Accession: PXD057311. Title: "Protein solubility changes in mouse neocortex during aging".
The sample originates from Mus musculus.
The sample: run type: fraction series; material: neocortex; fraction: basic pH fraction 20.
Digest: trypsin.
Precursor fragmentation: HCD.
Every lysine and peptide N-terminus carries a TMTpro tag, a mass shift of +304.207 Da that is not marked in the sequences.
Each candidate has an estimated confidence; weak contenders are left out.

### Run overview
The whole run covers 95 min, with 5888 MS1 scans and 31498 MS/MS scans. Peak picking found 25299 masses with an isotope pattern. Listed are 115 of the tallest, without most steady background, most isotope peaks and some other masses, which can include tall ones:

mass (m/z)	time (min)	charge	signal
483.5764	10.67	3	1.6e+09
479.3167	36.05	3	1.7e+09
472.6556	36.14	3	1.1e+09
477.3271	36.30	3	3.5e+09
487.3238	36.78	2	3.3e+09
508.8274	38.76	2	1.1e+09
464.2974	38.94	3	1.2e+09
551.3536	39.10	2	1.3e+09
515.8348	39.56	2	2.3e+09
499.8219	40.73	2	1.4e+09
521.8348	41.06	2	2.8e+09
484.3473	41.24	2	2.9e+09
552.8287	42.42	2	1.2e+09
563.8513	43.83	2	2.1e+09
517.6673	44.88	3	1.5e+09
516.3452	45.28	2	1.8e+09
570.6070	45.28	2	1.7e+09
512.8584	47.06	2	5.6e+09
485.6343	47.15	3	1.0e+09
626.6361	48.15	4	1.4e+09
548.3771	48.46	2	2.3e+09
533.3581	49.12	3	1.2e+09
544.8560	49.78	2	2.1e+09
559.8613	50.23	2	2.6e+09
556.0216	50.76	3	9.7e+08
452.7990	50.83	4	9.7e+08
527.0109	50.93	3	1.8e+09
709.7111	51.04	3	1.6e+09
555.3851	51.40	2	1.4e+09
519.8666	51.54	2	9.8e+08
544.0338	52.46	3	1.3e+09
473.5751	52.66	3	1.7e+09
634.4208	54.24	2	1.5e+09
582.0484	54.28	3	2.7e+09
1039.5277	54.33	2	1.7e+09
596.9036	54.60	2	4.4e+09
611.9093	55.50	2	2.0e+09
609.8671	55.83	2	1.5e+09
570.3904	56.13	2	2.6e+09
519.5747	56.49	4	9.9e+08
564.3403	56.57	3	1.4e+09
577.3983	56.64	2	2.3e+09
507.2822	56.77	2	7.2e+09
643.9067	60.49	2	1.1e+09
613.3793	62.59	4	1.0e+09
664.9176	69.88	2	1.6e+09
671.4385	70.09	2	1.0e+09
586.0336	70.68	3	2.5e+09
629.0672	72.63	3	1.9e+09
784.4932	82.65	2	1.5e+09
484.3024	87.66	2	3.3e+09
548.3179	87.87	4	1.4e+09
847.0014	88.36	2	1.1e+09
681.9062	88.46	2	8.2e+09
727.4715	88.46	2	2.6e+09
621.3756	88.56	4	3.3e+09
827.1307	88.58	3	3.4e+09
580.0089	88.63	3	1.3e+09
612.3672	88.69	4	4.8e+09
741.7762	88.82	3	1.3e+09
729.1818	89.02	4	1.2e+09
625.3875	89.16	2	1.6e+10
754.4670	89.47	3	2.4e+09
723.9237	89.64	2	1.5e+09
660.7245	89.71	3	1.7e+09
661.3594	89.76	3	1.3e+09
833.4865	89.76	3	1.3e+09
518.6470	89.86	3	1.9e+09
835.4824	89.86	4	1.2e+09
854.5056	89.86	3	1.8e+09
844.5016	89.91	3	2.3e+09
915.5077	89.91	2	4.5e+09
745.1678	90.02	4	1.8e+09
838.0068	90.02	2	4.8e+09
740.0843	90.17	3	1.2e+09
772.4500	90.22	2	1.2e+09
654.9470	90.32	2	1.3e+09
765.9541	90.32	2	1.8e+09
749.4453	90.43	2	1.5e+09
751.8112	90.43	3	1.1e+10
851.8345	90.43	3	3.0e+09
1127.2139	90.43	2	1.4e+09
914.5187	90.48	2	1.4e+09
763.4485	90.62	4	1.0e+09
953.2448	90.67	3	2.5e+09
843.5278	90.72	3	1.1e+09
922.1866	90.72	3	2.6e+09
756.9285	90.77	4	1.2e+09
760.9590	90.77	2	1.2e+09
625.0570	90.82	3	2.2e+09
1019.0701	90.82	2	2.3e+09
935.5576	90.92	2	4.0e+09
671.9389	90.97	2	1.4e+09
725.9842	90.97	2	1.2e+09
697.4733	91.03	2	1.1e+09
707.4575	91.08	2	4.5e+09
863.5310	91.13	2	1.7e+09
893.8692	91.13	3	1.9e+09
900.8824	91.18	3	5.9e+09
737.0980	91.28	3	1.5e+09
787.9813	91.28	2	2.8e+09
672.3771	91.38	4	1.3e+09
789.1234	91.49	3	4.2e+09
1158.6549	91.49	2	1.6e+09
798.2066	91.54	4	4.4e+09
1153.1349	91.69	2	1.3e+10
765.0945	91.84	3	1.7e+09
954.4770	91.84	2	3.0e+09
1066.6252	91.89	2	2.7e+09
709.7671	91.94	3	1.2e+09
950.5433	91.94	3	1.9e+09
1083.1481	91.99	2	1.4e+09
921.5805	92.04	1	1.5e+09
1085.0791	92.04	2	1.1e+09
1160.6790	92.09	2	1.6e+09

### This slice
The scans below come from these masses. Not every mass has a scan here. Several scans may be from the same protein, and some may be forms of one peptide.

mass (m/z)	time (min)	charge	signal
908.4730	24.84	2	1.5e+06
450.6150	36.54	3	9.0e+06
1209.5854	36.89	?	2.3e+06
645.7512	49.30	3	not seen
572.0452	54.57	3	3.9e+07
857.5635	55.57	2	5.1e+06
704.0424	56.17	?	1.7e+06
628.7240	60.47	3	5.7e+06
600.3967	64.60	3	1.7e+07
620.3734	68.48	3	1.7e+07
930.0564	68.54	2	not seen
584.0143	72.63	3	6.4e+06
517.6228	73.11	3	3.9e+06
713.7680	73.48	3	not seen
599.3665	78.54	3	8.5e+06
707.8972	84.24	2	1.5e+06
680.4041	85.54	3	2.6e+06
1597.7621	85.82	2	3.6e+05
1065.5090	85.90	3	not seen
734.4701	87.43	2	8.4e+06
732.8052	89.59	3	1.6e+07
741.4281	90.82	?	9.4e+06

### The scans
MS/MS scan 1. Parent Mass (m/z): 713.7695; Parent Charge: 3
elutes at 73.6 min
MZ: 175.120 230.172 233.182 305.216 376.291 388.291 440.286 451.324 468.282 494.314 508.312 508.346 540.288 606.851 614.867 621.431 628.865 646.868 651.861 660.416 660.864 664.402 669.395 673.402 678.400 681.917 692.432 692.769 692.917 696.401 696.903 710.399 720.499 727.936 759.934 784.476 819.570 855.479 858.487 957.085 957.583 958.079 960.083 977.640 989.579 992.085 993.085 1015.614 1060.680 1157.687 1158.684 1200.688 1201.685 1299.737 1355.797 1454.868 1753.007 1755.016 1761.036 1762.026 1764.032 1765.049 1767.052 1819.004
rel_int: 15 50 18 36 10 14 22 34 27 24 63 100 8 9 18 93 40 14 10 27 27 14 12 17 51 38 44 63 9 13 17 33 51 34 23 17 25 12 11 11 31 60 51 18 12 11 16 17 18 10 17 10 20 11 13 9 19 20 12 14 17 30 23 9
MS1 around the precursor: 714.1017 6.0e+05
Peak labels: 451.324 y1; 508.346 y2; 621.431 y3; 720.499 y4; 819.570 y5; 977.640 y7; 468.282 b1; 1015.614 b3; 508.312 b3++; 660.864 b6++; 710.399 b7++; 759.934 b8++; 1060.680 y8-CH4SO; 651.861 b6-H2O++; 1355.797 b7-CH4SO; 1454.868 b8-CH4SO; 440.286 a1; 692.432 prec-CH4SO+++; 305.216 intact tag; 692.769 prec-CH4SO+++ 13C
Best match: YKDM[Oxidation]GTVVLGK
P(correct): 0.99

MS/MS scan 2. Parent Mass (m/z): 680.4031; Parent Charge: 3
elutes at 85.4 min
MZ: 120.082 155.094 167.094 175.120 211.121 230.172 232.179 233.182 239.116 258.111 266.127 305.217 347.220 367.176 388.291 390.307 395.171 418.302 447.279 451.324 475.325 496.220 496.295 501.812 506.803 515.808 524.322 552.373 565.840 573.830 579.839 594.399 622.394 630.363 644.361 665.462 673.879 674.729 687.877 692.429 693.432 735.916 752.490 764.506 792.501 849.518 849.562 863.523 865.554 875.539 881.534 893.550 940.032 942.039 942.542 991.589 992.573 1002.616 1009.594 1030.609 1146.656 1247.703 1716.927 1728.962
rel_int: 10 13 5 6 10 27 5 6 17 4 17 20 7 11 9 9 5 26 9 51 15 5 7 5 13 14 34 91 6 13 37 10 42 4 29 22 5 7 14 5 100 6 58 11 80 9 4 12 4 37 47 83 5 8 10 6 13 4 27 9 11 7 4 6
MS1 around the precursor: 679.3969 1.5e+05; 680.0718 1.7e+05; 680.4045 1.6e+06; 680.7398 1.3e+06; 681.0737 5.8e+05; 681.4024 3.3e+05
Peak labels: 451.324 y1; 552.373 y2; 665.462 y3; 752.490 y4; 881.534 y5; 1009.594 y6; 1146.656 y7; 573.830 y7++; 1247.703 y8; 418.302 b1; 475.325 b2; 622.394 b3; 693.432 b4; 792.501 b5; 893.550 b6; 1030.609 b7; 515.808 b7++; 579.839 b8++; 644.361 b9++; 687.877 b10++; 863.523 y5-H2O; 991.589 y6-H2O; 992.573 y6-NH3; 496.295 y6-H2O++; 875.539 b6-H2O; 506.803 b7-H2O++; 390.307 a1; 594.399 a3; 764.506 a5; 865.554 a6; 1002.616 a7; 674.729 prec-NH3+++; 211.121 int. TH-CO; 239.116 int. TH; 258.111 int. QE; 266.127 int. HQ; 367.176 int. THQ; 395.171 int. HQE; 496.220 int. THQE; 120.082 immonium F; 305.217 intact tag
Best match: LGFAVTHQESITK
P(correct): 0.99

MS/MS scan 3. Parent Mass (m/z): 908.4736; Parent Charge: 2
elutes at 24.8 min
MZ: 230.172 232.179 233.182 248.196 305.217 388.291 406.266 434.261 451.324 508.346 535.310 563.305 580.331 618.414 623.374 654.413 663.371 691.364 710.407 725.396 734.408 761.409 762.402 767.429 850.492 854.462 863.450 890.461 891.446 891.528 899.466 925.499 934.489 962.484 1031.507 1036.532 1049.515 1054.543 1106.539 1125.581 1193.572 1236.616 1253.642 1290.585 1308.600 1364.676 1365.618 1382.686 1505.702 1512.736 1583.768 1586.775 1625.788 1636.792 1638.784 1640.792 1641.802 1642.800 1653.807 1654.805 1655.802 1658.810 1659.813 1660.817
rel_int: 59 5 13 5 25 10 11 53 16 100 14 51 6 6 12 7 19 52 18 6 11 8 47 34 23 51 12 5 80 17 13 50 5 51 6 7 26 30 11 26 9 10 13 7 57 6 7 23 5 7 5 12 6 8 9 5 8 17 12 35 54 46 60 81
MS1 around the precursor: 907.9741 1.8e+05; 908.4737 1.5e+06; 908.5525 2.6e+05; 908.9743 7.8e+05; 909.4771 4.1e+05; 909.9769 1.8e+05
Peak labels: 451.324 y1; 508.346 y2; 623.374 y3; 710.407 y4; 767.429 y5; 854.462 y6; 925.499 y7; 1054.543 y8; 1125.581 y9; 1253.642 y10; 1382.686 y11; 434.261 b1; 563.305 b2; 691.364 b3; 762.402 b4; 891.446 b5; 962.484 b6; 1049.515 b7; 1106.539 b8; 1193.572 b9; 1308.600 b10; 1365.618 b11; 1036.532 y8-H2O; 1236.616 y10-NH3; 1364.676 y11-H2O; 1031.507 b7-H2O; 1290.585 b10-H2O; 406.266 a1; 535.310 a2; 663.371 a3; 734.408 a4; 863.450 a5; 934.489 a6; 899.466 prec-H2O++; 305.217 intact tag
Best match: EEQAEASGSDGK
P(correct): 0.99

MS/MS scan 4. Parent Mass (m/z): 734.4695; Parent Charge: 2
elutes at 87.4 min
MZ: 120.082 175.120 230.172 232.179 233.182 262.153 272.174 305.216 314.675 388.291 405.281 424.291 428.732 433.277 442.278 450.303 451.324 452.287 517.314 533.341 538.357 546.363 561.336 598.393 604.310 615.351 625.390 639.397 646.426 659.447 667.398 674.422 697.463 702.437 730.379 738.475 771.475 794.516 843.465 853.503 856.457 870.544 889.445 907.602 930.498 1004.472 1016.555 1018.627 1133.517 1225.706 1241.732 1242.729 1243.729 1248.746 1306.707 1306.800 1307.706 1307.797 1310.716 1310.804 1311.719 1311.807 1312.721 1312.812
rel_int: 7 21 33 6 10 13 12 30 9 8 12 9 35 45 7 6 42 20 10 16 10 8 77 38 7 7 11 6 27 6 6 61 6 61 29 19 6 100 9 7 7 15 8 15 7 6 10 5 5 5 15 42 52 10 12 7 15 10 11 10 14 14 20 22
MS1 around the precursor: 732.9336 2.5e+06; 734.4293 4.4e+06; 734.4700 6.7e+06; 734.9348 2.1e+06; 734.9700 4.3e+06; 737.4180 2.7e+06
Peak labels: 451.324 y1; 598.393 y2; 697.463 y3; 794.516 y4; 907.602 y5; 433.277 b1; 561.336 b2; 674.422 b3; 771.475 b4; 870.544 b5; 1018.627 y6-NH3; 405.281 a1; 533.341 a2; 646.426 a3; 120.082 immonium F; 305.216 intact tag
Best match: QQLPVFK
P(correct): 0.99
Probable co-eluting peptide: FYDLSSK, charge 2, m/z 734.43; its peaks: 538.357 y2; 615.351 b2; 625.390 y3; 730.379 b3; 738.475 y4; 843.465 b4; 853.503 y5; 930.498 b5

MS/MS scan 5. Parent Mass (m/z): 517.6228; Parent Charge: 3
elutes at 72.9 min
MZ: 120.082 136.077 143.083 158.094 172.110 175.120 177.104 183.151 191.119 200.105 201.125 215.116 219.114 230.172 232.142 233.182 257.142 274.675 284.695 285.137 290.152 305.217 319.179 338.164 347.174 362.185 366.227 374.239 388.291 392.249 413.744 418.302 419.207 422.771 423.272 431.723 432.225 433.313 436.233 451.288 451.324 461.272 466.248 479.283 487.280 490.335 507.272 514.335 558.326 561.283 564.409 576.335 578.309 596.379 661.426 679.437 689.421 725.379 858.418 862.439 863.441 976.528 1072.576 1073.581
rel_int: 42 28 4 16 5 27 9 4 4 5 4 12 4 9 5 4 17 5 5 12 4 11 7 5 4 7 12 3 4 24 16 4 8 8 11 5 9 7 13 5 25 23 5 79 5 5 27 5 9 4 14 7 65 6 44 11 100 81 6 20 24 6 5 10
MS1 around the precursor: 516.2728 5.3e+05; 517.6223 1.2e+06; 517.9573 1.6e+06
Peak labels: 175.120 y1; 232.142 y2; 436.233 y4; 507.272 y5; 578.309 y6; 725.379 y7; 862.439 y8; 431.723 y8++; 1072.576 y10; 392.249 b1; 479.283 b2; 576.335 b3; 689.421 b4; 413.744 b5++; 487.280 b6++; 158.094 y1-NH3; 215.116 y2-NH3; 362.185 y3-NH3; 419.207 y4-NH3; 561.283 y6-NH3; 461.272 b2-H2O; 558.326 b3-H2O; 451.288 a2; 661.426 a4; 143.083 int. AA; 191.119 int. FA-CO; 200.105 int. AAG; 219.114 int. FA; 257.142 int. HF-CO; 285.137 int. HF; 290.152 int. FAA; 347.174 int. FAAG; 120.082 immonium F; 305.217 intact tag
Best match: SSPLHFAAGFGR
P(correct): 0.99

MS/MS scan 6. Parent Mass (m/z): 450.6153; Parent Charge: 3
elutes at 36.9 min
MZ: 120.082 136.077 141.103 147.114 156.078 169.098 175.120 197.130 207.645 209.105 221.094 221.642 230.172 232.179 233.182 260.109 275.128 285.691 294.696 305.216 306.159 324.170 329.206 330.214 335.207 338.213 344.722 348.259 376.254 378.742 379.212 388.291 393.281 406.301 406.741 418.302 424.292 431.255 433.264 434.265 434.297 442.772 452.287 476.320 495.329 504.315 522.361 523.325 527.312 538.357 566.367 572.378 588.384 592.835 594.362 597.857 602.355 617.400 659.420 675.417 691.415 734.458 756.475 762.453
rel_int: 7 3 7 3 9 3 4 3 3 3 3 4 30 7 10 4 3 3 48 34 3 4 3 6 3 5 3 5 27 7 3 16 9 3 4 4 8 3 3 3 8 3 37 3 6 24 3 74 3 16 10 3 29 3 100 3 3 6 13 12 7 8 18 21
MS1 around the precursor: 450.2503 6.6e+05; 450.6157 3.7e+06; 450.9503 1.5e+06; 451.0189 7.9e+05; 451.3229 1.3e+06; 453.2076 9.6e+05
Peak labels: 588.384 y2; 294.696 y2++; 659.420 y3; 330.214 y3++; 756.475 y4; 378.742 y4++; 452.287 b1; 523.325 b2; 594.362 b3; 691.415 b4; 762.453 b5; 434.297 y1-NH3; 424.292 a1; 495.329 a2; 566.367 a3; 734.458 a5; 675.417 prec++; 141.103 int. AP-CO; 169.098 int. AP; 209.105 int. AH; 306.159 int. PAH; 120.082 immonium F; 305.216 intact tag
Best match: FAAPAHK
P(correct): 0.95

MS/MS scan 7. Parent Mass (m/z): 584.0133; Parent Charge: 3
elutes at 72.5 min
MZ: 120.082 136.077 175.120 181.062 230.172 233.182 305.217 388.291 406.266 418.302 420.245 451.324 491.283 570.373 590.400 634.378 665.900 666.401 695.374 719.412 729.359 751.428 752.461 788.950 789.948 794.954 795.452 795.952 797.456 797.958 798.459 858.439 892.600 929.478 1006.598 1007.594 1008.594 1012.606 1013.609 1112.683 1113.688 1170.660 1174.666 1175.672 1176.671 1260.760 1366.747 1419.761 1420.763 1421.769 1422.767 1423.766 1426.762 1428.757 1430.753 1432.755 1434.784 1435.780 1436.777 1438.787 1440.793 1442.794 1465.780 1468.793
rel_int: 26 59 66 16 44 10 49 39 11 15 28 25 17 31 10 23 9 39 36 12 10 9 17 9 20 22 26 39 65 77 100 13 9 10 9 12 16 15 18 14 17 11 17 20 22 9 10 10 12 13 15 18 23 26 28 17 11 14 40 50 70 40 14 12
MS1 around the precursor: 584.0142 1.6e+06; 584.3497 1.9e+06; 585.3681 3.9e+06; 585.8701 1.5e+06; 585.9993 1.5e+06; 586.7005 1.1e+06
Peak labels: 175.120 y1; 892.600 y5; 1112.683 y7; 665.900 y9++; 420.245 b1; 491.283 b2; 695.374 b4; 858.439 b5; 929.478 b6; 590.400 y2-NH3; 120.082 immonium F; 136.077 immonium Y; 305.217 intact tag; 1113.688 y7 13C
Best match: DAFGYATLKR
P(correct): 0.99

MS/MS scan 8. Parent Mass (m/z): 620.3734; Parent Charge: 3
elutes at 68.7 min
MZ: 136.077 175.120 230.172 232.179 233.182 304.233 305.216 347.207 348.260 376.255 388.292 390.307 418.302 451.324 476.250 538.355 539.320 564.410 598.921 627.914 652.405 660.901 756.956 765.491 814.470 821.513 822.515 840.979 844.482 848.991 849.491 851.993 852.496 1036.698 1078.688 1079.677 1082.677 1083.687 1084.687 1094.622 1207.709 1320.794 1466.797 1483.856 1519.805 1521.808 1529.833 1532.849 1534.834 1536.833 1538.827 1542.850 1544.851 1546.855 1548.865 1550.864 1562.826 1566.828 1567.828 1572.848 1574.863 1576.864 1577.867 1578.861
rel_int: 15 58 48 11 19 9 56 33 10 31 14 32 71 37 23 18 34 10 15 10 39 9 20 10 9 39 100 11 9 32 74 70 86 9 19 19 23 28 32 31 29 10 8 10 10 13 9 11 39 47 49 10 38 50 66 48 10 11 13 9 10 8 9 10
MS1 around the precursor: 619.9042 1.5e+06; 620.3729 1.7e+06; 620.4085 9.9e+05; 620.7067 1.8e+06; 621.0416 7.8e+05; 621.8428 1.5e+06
Peak labels: 175.120 y1; 347.207 y3; 476.250 y4; 1094.622 y7; 1207.709 y8; 1320.794 y9; 660.901 y9++; 1483.856 y10; 376.255 b1; 539.320 b2; 652.405 b3; 765.491 b4; 822.515 b5; 627.914 b6++; 756.956 b8++; 348.260 a1; 136.077 immonium Y; 305.216 intact tag
Best match: AYLLGKEEATR
P(correct): 0.99

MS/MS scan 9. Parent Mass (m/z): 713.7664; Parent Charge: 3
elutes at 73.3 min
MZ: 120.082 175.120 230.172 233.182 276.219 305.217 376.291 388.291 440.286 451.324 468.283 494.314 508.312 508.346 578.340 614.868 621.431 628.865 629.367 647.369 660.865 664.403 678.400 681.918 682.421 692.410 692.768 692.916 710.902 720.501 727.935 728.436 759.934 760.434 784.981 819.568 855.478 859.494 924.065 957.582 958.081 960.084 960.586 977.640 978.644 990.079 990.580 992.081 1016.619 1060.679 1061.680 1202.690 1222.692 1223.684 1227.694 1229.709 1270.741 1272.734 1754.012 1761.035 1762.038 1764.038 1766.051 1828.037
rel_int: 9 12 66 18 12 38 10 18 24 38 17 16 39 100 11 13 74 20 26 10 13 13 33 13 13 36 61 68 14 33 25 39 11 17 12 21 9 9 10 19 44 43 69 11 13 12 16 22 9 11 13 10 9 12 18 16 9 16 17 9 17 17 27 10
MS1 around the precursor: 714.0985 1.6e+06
The same precursor as scan 1 and at about the same time. Shared peaks include that scan's b6++, b8++, y1, y2, y3, y4, y5 and y7.
Peak labels: 451.324 y1; 508.346 y2; 621.431 y3; 720.501 y4; 819.568 y5; 977.640 y7; 468.283 b1; 508.312 b3++; 660.865 b6++; 759.934 b8++; 1060.679 y8-CH4SO; 440.286 a1; 305.217 intact tag; 760.434 b8++ 13C; 978.644 y7 13C; 1061.680 y8-CH4SO 13C
Best match: YKDM[Oxidation]GTVVLGK
P(correct): 0.99

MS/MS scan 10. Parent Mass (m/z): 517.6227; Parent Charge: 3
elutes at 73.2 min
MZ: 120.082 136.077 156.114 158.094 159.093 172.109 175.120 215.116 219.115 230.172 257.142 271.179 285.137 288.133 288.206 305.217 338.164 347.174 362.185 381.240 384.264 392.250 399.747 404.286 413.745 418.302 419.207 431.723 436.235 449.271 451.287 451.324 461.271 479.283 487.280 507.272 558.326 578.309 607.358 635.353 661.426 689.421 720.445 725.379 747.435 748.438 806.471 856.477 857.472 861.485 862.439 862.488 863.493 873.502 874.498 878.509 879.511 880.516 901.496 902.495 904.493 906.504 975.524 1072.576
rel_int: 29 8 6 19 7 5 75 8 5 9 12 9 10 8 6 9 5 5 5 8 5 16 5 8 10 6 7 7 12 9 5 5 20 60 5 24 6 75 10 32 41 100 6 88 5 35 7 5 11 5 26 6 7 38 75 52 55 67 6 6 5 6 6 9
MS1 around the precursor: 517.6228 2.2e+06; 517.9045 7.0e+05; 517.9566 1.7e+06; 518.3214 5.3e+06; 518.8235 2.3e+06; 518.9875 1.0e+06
The same precursor as scan 5 and at about the same time. Shared peaks include that scan's y1, y4, y5, y6, y7, y8, y8++ and y10.
Peak labels: 175.120 y1; 436.235 y4; 507.272 y5; 578.309 y6; 725.379 y7; 862.439 y8; 431.723 y8++; 975.524 y9; 1072.576 y10; 392.250 b1; 479.283 b2; 689.421 b4; 413.745 b5++; 487.280 b6++; 158.094 y1-NH3; 215.116 y2-NH3; 362.185 y3-NH3; 419.207 y4-NH3; 461.271 b2-H2O; 558.326 b3-H2O; 451.287 a2; 661.426 a4; 219.115 int. FA; 257.142 int. HF-CO; 285.137 int. HF; 347.174 int. FAAG; 120.082 immonium F; 305.217 intact tag
Best match: SSPLHFAAGFGR
P(correct): 0.99

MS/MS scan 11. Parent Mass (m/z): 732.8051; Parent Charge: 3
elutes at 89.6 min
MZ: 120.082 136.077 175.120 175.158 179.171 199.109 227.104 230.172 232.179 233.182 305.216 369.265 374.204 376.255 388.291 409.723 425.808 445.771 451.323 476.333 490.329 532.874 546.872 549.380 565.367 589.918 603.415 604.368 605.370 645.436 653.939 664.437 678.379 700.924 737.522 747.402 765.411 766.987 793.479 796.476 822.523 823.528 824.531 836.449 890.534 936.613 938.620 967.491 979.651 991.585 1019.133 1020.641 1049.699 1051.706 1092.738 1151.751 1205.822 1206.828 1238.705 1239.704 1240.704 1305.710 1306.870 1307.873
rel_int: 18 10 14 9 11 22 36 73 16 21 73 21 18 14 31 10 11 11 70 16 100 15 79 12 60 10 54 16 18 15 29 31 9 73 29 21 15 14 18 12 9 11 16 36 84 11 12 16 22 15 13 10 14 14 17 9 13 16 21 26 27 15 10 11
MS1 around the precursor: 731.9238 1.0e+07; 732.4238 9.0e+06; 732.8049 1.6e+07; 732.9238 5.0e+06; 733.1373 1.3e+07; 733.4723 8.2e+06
Peak labels: 451.323 y1; 565.367 y2; 664.437 y3; 793.479 y4; 890.534 y5; 445.771 y5++; 991.585 y6; 737.522 b1; 369.265 b1++; 425.808 b2++; 979.651 b3; 490.329 b3++; 1092.738 b4; 546.872 b4++; 1205.822 b5; 603.415 b5++; 1306.870 b6; 653.939 b6++; 766.987 b8++; 199.109 int. TP; 227.104 int. PE; 305.216 intact tag; 1206.828 b5 13C; 1307.873 b6 13C
Best match: KIEILTPEVNK
P(correct): 0.99

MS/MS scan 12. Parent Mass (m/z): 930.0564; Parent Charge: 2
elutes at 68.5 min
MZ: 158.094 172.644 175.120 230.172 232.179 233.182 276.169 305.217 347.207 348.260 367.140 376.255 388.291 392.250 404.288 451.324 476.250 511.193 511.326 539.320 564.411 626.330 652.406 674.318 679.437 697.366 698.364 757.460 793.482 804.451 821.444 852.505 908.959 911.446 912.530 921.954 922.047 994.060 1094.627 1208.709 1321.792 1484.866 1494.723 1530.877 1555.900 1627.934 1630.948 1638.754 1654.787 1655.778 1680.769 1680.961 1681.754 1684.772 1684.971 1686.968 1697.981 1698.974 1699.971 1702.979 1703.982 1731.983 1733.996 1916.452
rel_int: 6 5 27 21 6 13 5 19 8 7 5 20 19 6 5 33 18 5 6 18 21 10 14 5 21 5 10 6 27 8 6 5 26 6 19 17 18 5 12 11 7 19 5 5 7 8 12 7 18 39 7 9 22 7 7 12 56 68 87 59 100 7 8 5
Same neutral mass as scan 8, at another charge and at about the same time. Recurring here: scan 8's b1, b2, b3, y1, y3, y4 and y7.
Peak labels: 175.120 y1; 276.169 y2; 347.207 y3; 476.250 y4; 1094.627 y7; 376.255 b1; 539.320 b2; 652.406 b3; 158.094 y1-NH3; 348.260 a1; 511.326 a2; 305.217 intact tag
Best match: AYLLGKEEATR
P(correct): 0.90

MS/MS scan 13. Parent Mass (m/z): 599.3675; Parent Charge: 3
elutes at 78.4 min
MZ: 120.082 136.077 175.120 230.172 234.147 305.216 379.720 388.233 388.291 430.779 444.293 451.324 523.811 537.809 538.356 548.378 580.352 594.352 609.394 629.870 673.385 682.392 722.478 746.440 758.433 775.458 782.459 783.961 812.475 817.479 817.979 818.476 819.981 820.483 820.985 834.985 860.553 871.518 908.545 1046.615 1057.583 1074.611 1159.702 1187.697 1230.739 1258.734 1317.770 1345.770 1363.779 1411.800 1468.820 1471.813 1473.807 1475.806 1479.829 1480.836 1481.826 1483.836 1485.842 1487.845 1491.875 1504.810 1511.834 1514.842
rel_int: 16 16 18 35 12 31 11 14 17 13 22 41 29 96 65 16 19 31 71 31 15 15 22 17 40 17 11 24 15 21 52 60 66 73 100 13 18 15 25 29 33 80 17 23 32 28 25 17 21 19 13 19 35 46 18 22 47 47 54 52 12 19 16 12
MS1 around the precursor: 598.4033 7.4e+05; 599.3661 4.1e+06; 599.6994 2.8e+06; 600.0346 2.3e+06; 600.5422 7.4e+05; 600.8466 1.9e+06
Peak labels: 451.324 y1; 538.356 y2; 609.394 y3; 722.478 y4; 908.545 y6; 775.458 b3; 388.233 b3++; 1074.611 b6; 537.809 b6++; 1187.697 b7; 594.352 b7++; 1258.734 b8; 629.870 b8++; 1345.770 b9; 673.385 b9++; 1317.770 y9-H2O; 758.433 b3-NH3; 379.720 b3-NH3++; 871.518 b4-NH3; 1057.583 b6-NH3; 1046.615 a6; 1159.702 a7; 1230.739 a8; 305.216 intact tag
Best match: RWQIGEIASK
P(correct): 0.99

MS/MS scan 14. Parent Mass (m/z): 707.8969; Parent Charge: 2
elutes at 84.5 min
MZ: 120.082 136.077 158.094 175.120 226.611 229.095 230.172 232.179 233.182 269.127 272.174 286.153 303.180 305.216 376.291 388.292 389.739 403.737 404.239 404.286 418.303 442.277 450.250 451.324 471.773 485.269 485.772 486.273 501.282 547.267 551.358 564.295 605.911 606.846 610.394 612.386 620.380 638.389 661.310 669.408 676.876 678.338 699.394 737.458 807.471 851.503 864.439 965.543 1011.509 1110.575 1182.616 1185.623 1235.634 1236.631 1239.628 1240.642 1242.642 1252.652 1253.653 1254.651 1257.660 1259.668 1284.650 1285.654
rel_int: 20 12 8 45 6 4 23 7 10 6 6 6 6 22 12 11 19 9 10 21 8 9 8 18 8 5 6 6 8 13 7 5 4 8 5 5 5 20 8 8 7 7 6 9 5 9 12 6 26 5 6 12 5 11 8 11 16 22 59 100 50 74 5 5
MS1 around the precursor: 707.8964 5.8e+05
Peak labels: 175.120 y1; 303.180 y2; 450.250 y3; 564.295 y4; 678.338 y5; 864.439 y7; 1011.509 y8; 404.286 b1; 551.358 b2; 638.389 b3; 737.458 b4; 851.503 b5; 965.543 b6; 158.094 y1-NH3; 286.153 y2-NH3; 547.267 y4-NH3; 661.310 y5-NH3; 620.380 b3-H2O; 376.291 a1; 610.394 a3; 120.082 immonium F; 305.216 intact tag
Best match: VFSVNNFQR
P(correct): 0.99

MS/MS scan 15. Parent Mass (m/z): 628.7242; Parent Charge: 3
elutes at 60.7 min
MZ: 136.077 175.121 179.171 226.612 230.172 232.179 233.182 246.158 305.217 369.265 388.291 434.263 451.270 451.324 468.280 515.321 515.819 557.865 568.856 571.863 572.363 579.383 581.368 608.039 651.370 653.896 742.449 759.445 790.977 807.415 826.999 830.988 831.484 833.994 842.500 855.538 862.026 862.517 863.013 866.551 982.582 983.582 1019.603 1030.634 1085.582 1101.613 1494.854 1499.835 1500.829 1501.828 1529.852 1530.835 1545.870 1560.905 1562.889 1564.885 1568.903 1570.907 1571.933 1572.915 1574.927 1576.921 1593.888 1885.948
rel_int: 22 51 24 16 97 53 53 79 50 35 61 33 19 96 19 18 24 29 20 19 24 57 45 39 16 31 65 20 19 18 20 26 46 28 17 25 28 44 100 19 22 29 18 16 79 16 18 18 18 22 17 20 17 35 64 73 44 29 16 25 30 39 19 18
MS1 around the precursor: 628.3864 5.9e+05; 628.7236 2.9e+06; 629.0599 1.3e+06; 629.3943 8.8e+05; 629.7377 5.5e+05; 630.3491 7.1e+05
Peak labels: 451.324 y1; 579.383 y2; 742.449 y3; 855.538 y4; 434.263 b1; 515.321 b3++; 571.863 b4++; 136.077 immonium Y; 305.217 intact tag; 572.363 b4++ 13C
Best match: EKYLYQK
P(correct): 0.99

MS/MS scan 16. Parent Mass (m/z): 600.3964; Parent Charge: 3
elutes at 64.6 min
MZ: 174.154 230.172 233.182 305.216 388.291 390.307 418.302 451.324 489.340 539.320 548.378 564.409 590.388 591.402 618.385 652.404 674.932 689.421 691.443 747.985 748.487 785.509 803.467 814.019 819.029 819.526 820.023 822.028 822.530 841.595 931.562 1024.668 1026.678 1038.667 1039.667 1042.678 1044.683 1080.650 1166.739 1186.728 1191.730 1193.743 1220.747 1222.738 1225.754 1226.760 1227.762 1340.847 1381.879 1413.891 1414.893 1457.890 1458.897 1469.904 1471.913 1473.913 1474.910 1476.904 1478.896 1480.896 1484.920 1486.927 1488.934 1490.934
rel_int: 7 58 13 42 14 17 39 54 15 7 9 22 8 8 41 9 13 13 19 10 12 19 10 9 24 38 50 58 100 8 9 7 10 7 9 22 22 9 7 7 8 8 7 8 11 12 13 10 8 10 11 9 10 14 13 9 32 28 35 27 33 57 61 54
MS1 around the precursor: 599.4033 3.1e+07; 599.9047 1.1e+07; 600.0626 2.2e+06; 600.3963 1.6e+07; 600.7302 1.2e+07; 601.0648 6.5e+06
Peak labels: 451.324 y1; 564.409 y2; 591.402 y5++; 1381.879 y7; 691.443 y7++; 418.302 b1; 489.340 b2; 618.385 b3; 689.421 b4; 803.467 b5; 674.932 b7++; 390.307 a1; 590.388 a3; 305.216 intact tag
Best match: IAEANKLK
P(correct): 0.99

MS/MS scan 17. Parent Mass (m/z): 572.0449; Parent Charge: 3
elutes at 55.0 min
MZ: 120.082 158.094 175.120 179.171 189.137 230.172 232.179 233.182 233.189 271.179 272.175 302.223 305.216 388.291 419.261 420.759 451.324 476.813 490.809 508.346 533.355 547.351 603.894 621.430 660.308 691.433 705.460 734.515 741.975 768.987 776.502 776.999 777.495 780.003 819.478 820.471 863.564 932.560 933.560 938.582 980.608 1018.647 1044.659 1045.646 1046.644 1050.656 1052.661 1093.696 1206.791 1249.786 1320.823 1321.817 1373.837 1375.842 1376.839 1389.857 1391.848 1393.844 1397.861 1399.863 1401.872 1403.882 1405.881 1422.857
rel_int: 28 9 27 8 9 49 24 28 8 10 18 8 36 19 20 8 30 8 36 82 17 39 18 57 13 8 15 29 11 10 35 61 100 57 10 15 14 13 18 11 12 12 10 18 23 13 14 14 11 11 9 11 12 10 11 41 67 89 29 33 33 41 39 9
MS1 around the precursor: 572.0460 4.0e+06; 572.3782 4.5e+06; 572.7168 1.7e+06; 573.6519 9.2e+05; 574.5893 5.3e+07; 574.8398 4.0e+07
Peak labels: 451.324 y1; 508.346 y2; 621.430 y3; 734.515 y4; 863.564 y5; 419.261 b1; 980.608 b3; 490.809 b3++; 1093.696 b4; 547.351 b4++; 1206.791 b5; 603.894 b5++; 305.216 intact tag
Best match: NKELIGK
P(correct): 0.90
Alternatives: NKEIIGK (confidence 0.10)
The sequence fits with Ile and with Leu.

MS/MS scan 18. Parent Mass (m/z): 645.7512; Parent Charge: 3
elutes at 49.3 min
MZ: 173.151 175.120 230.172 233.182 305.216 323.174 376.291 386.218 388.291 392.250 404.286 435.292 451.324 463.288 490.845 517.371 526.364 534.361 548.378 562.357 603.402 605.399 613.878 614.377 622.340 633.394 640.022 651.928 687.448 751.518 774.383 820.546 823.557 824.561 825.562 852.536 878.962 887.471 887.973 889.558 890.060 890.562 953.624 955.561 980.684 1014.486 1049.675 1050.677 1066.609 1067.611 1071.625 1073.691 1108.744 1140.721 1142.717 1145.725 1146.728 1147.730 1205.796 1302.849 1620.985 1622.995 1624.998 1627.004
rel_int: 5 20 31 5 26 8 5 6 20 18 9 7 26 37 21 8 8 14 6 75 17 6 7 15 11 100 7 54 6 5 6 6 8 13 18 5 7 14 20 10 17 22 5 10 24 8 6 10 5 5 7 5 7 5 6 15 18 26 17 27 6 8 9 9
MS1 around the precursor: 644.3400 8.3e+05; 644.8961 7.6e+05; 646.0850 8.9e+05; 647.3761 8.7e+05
Peak labels: 451.324 y1; 980.684 y3; 490.845 y3++; 526.364 y4++; 1108.744 y5; 1205.796 y6; 603.402 y6++; 1302.849 y7; 651.928 y7++; 687.448 y8++; 392.250 b1; 463.288 b2; 562.357 b3; 633.394 b4; 955.561 b8; 435.292 a2; 534.361 a3; 605.399 a4; 323.174 int. APPG; 852.536 int. PPGAPK; 305.216 intact tag
Best match: SAVAPPGAPKK
P(correct): 0.99

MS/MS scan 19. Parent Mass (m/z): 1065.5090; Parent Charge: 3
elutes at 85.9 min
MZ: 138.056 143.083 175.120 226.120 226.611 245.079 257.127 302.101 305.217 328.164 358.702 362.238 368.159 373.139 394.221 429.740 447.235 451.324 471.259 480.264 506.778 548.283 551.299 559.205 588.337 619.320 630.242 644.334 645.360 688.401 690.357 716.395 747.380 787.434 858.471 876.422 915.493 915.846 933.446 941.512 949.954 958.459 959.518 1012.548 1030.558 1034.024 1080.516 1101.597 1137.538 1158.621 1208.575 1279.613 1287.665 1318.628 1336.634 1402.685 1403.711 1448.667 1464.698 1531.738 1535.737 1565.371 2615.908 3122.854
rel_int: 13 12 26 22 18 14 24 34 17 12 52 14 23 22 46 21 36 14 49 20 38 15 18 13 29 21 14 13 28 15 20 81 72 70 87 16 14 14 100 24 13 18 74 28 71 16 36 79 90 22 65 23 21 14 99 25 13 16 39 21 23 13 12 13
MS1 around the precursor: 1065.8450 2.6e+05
Peak labels: 175.120 y1; 447.235 y5; 548.283 y6; 619.320 y7; 690.357 y8; 747.380 y9; 876.422 y10; 933.446 y11; 1080.516 y12; 1137.538 y13; 1208.575 y14; 1279.613 y15; 1336.634 y16; 1464.698 y17; 1535.737 y18; 362.238 b1; 588.337 b3; 645.360 b4; 716.395 b5; 787.434 b6; 858.471 b7; 959.518 b8; 1030.558 b9; 1101.597 b10; 1158.621 b11; 1287.665 b12; 1402.685 b13; 1531.738 b14; 1318.628 y16-H2O; 941.512 b8-H2O; 1012.548 b9-H2O; 688.401 a5; 143.083 int. AA; 245.079 int. ED; 257.127 int. AQG; 302.101 int. GED; 328.164 int. GAAQ; 373.139 int. AGED; 305.217 intact tag
Best match: GPEGAAATAAGEDEGAAQGAAGFGEGAATGGASR
P(correct): 0.99

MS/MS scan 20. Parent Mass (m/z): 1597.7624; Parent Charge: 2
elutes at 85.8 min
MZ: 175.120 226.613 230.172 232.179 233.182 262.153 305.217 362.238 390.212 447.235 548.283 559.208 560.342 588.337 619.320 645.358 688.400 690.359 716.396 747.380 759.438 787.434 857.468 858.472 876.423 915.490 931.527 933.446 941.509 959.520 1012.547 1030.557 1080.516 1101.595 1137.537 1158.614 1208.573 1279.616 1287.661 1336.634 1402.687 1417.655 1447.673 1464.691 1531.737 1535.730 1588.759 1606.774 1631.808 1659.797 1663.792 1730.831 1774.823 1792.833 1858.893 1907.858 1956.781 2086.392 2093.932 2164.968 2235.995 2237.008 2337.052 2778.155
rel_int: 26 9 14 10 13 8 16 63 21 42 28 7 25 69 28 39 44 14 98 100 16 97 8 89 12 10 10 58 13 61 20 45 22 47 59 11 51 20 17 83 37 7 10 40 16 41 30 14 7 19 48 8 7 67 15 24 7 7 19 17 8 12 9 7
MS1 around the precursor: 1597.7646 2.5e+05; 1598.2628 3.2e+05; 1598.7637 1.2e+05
Same neutral mass as scan 19, in a different charge state and at about the same time. The peaks in common include that scan's y11, y12, y13, y14, y15, y16, y17 and y18.
Peak labels: 175.120 y1; 262.153 y2; 390.212 y4; 447.235 y5; 548.283 y6; 619.320 y7; 690.359 y8; 747.380 y9; 876.423 y10; 933.446 y11; 1080.516 y12; 1137.537 y13; 1208.573 y14; 1279.616 y15; 1336.634 y16; 1464.691 y17; 1535.730 y18; 1606.774 y19; 1663.792 y20; 1792.833 y21; 1907.858 y22; 2093.932 y24; 2164.968 y25; 2235.995 y26; 2337.052 y27; 362.238 b1; 588.337 b3; 645.358 b4; 716.396 b5; 787.434 b6; 858.472 b7; 959.520 b8; 1030.557 b9; 1101.595 b10; 1158.614 b11; 1287.661 b12; 1402.687 b13; 1531.737 b14; 1588.759 b15; 1659.797 b16; 1730.831 b17; 1858.893 b18; 1447.673 y17-NH3; 1774.823 y21-H2O; 941.509 b8-H2O; 1012.547 b9-H2O; 560.342 a3; 688.400 a5; 759.438 a6; 931.527 a8; 305.217 intact tag; 2237.008 y26 13C
Best match: GPEGAAATAAGEDEGAAQGAAGFGEGAATGGASR
P(correct): 0.99

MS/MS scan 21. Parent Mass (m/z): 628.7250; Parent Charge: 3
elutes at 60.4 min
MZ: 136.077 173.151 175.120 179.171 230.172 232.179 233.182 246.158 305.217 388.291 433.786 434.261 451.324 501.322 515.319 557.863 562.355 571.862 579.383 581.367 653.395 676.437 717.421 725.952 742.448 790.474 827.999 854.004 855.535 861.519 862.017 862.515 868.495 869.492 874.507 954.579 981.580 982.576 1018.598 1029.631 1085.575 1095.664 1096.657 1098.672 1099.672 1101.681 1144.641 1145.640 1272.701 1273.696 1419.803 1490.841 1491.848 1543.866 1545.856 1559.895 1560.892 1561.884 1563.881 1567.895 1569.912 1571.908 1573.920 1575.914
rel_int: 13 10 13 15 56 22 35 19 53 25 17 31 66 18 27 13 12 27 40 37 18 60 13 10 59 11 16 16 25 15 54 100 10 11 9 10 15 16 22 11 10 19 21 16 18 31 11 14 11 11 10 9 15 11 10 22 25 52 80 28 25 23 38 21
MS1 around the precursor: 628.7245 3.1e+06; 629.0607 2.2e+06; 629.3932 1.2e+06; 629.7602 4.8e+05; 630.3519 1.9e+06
The same precursor as scan 15 and at about the same time. Recurring here: scan 15's b1, b3++, b4++, y1, y2, y3 and y4.
Peak labels: 451.324 y1; 579.383 y2; 742.448 y3; 855.535 y4; 1018.598 y5; 725.952 y6++; 434.261 b1; 433.786 b2++; 1029.631 b3; 515.319 b3++; 571.862 b4++; 653.395 b5++; 717.421 b6++; 562.355 y2-NH3; 136.077 immonium Y; 305.217 intact tag
Best match: EKYLYQK
P(correct): 0.99

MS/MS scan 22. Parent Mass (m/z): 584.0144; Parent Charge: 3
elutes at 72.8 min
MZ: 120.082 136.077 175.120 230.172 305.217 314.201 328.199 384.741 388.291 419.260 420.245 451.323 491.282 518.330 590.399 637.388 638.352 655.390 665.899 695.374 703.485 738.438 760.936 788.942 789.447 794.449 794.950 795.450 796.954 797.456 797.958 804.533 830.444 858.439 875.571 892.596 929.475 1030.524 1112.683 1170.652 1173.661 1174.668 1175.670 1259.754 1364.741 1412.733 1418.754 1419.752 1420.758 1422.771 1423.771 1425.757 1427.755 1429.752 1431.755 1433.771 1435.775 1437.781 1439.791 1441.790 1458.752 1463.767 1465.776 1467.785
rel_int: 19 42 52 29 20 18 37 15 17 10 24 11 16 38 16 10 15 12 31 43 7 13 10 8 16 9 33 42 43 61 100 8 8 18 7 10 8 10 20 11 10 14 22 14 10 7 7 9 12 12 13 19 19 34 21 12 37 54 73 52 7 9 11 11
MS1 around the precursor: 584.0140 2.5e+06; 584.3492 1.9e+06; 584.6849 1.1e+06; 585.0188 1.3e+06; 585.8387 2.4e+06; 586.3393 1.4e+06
The same precursor as scan 7 and at about the same time. Shared peaks include scan 7's b2, b4, b5, b6, y1, y5, y7 and y9++.
Peak labels: 175.120 y1; 892.596 y5; 1112.683 y7; 1259.754 y8; 665.899 y9++; 420.245 b1; 491.282 b2; 638.352 b3; 695.374 b4; 858.439 b5; 929.475 b6; 1030.524 b7; 590.399 y2-NH3; 703.485 y3-NH3; 804.533 y4-NH3; 875.571 y5-NH3; 830.444 a5; 120.082 immonium F; 136.077 immonium Y; 305.217 intact tag
Best match: DAFGYATLKR
P(correct): 0.99

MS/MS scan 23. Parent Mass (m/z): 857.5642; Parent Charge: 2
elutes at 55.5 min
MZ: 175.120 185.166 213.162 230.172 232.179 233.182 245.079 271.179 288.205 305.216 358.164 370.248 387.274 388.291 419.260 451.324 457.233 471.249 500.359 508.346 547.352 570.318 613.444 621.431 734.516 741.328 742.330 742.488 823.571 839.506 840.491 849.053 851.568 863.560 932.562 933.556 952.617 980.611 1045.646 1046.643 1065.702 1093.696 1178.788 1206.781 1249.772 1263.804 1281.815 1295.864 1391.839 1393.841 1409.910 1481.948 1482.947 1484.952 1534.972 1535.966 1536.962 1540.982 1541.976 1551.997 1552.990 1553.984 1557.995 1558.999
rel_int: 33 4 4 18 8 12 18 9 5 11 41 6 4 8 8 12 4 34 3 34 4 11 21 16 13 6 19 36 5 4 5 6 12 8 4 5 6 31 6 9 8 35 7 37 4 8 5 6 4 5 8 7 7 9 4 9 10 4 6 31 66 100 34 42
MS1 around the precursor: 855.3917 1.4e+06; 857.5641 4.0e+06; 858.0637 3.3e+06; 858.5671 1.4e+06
Same neutral mass as scan 17, at another charge. The peaks in common include scan 17's b4, b4++, b5, y1, y2, y3, y4 and y5.
Peak labels: 451.324 y1; 508.346 y2; 621.431 y3; 734.516 y4; 863.560 y5; 1295.864 y6; 419.260 b1; 851.568 b2; 980.611 b3; 1093.696 b4; 547.352 b4++; 1206.781 b5; 1263.804 b6; 823.571 a2; 952.617 a3; 1065.702 a4; 1178.788 a5; 849.053 prec-NH3++; 305.216 intact tag
Best match: NKELIGK
P(correct): 0.90
Alternatives: NKEIIGK (confidence 0.10)
The sequence fits with Ile and with Leu.

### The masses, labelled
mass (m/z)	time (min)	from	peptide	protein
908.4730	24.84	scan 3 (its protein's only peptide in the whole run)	EEQAEASGSDGK	Ppp6r2 (rests on one peptide)
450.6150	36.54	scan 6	FAAPAHK	Ptprs
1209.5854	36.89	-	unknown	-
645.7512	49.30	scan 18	SAVAPPGAPKK	Gspt1
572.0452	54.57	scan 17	NKELIGK	Ctnnd2 (or a close relative)
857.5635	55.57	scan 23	NKELIGK	Ctnnd2 (or a close relative)
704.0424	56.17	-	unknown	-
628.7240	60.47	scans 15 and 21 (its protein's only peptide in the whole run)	EKYLYQK	Pes1 (rests on one peptide)
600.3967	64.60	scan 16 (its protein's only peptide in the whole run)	IAEANKLK	Erlin2 (rests on one peptide)
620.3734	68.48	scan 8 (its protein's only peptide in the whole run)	AYLLGKEEATR	Sqstm1 (rests on one peptide)
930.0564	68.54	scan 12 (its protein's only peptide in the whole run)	AYLLGKEEATR	Sqstm1 (rests on one peptide)
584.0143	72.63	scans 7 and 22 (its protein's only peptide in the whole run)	DAFGYATLKR	Rictor (rests on one peptide)
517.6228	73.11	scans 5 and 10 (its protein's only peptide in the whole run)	SSPLHFAAGFGR	Tnks (rests on one peptide)
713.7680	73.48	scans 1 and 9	YKDM[Oxidation]GTVVLGK	Gspt1 (or a close relative)
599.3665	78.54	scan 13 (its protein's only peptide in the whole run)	RWQIGEIASK	Scai (rests on one peptide)
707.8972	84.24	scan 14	VFSVNNFQR	Gpr158
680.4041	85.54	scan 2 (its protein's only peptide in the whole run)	LGFAVTHQESITK	Ipcef1 (rests on one peptide)
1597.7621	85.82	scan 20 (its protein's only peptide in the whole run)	GPEGAAATAAGEDEGAAQGAAGFGEGAATGGASR	Gnas (rests on one peptide)
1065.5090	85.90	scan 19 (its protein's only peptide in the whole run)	GPEGAAATAAGEDEGAAQGAAGFGEGAATGGASR	Gnas (rests on one peptide)
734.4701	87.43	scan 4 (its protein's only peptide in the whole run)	QQLPVFK	Dhx29 (rests on one peptide)
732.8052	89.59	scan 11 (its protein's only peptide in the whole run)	KIEILTPEVNK	Prpf18 (rests on one peptide)
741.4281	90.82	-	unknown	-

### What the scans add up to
- Scans 1, 9 and 18: 2 peptides of Eukaryotic peptide chain release factor GTP-binding subunit ERF3A (Gspt1, Q8R050). These scans cover residues 199-209 and 447-457 of its 636 residues. 1 of the peptides could also come from a close relative.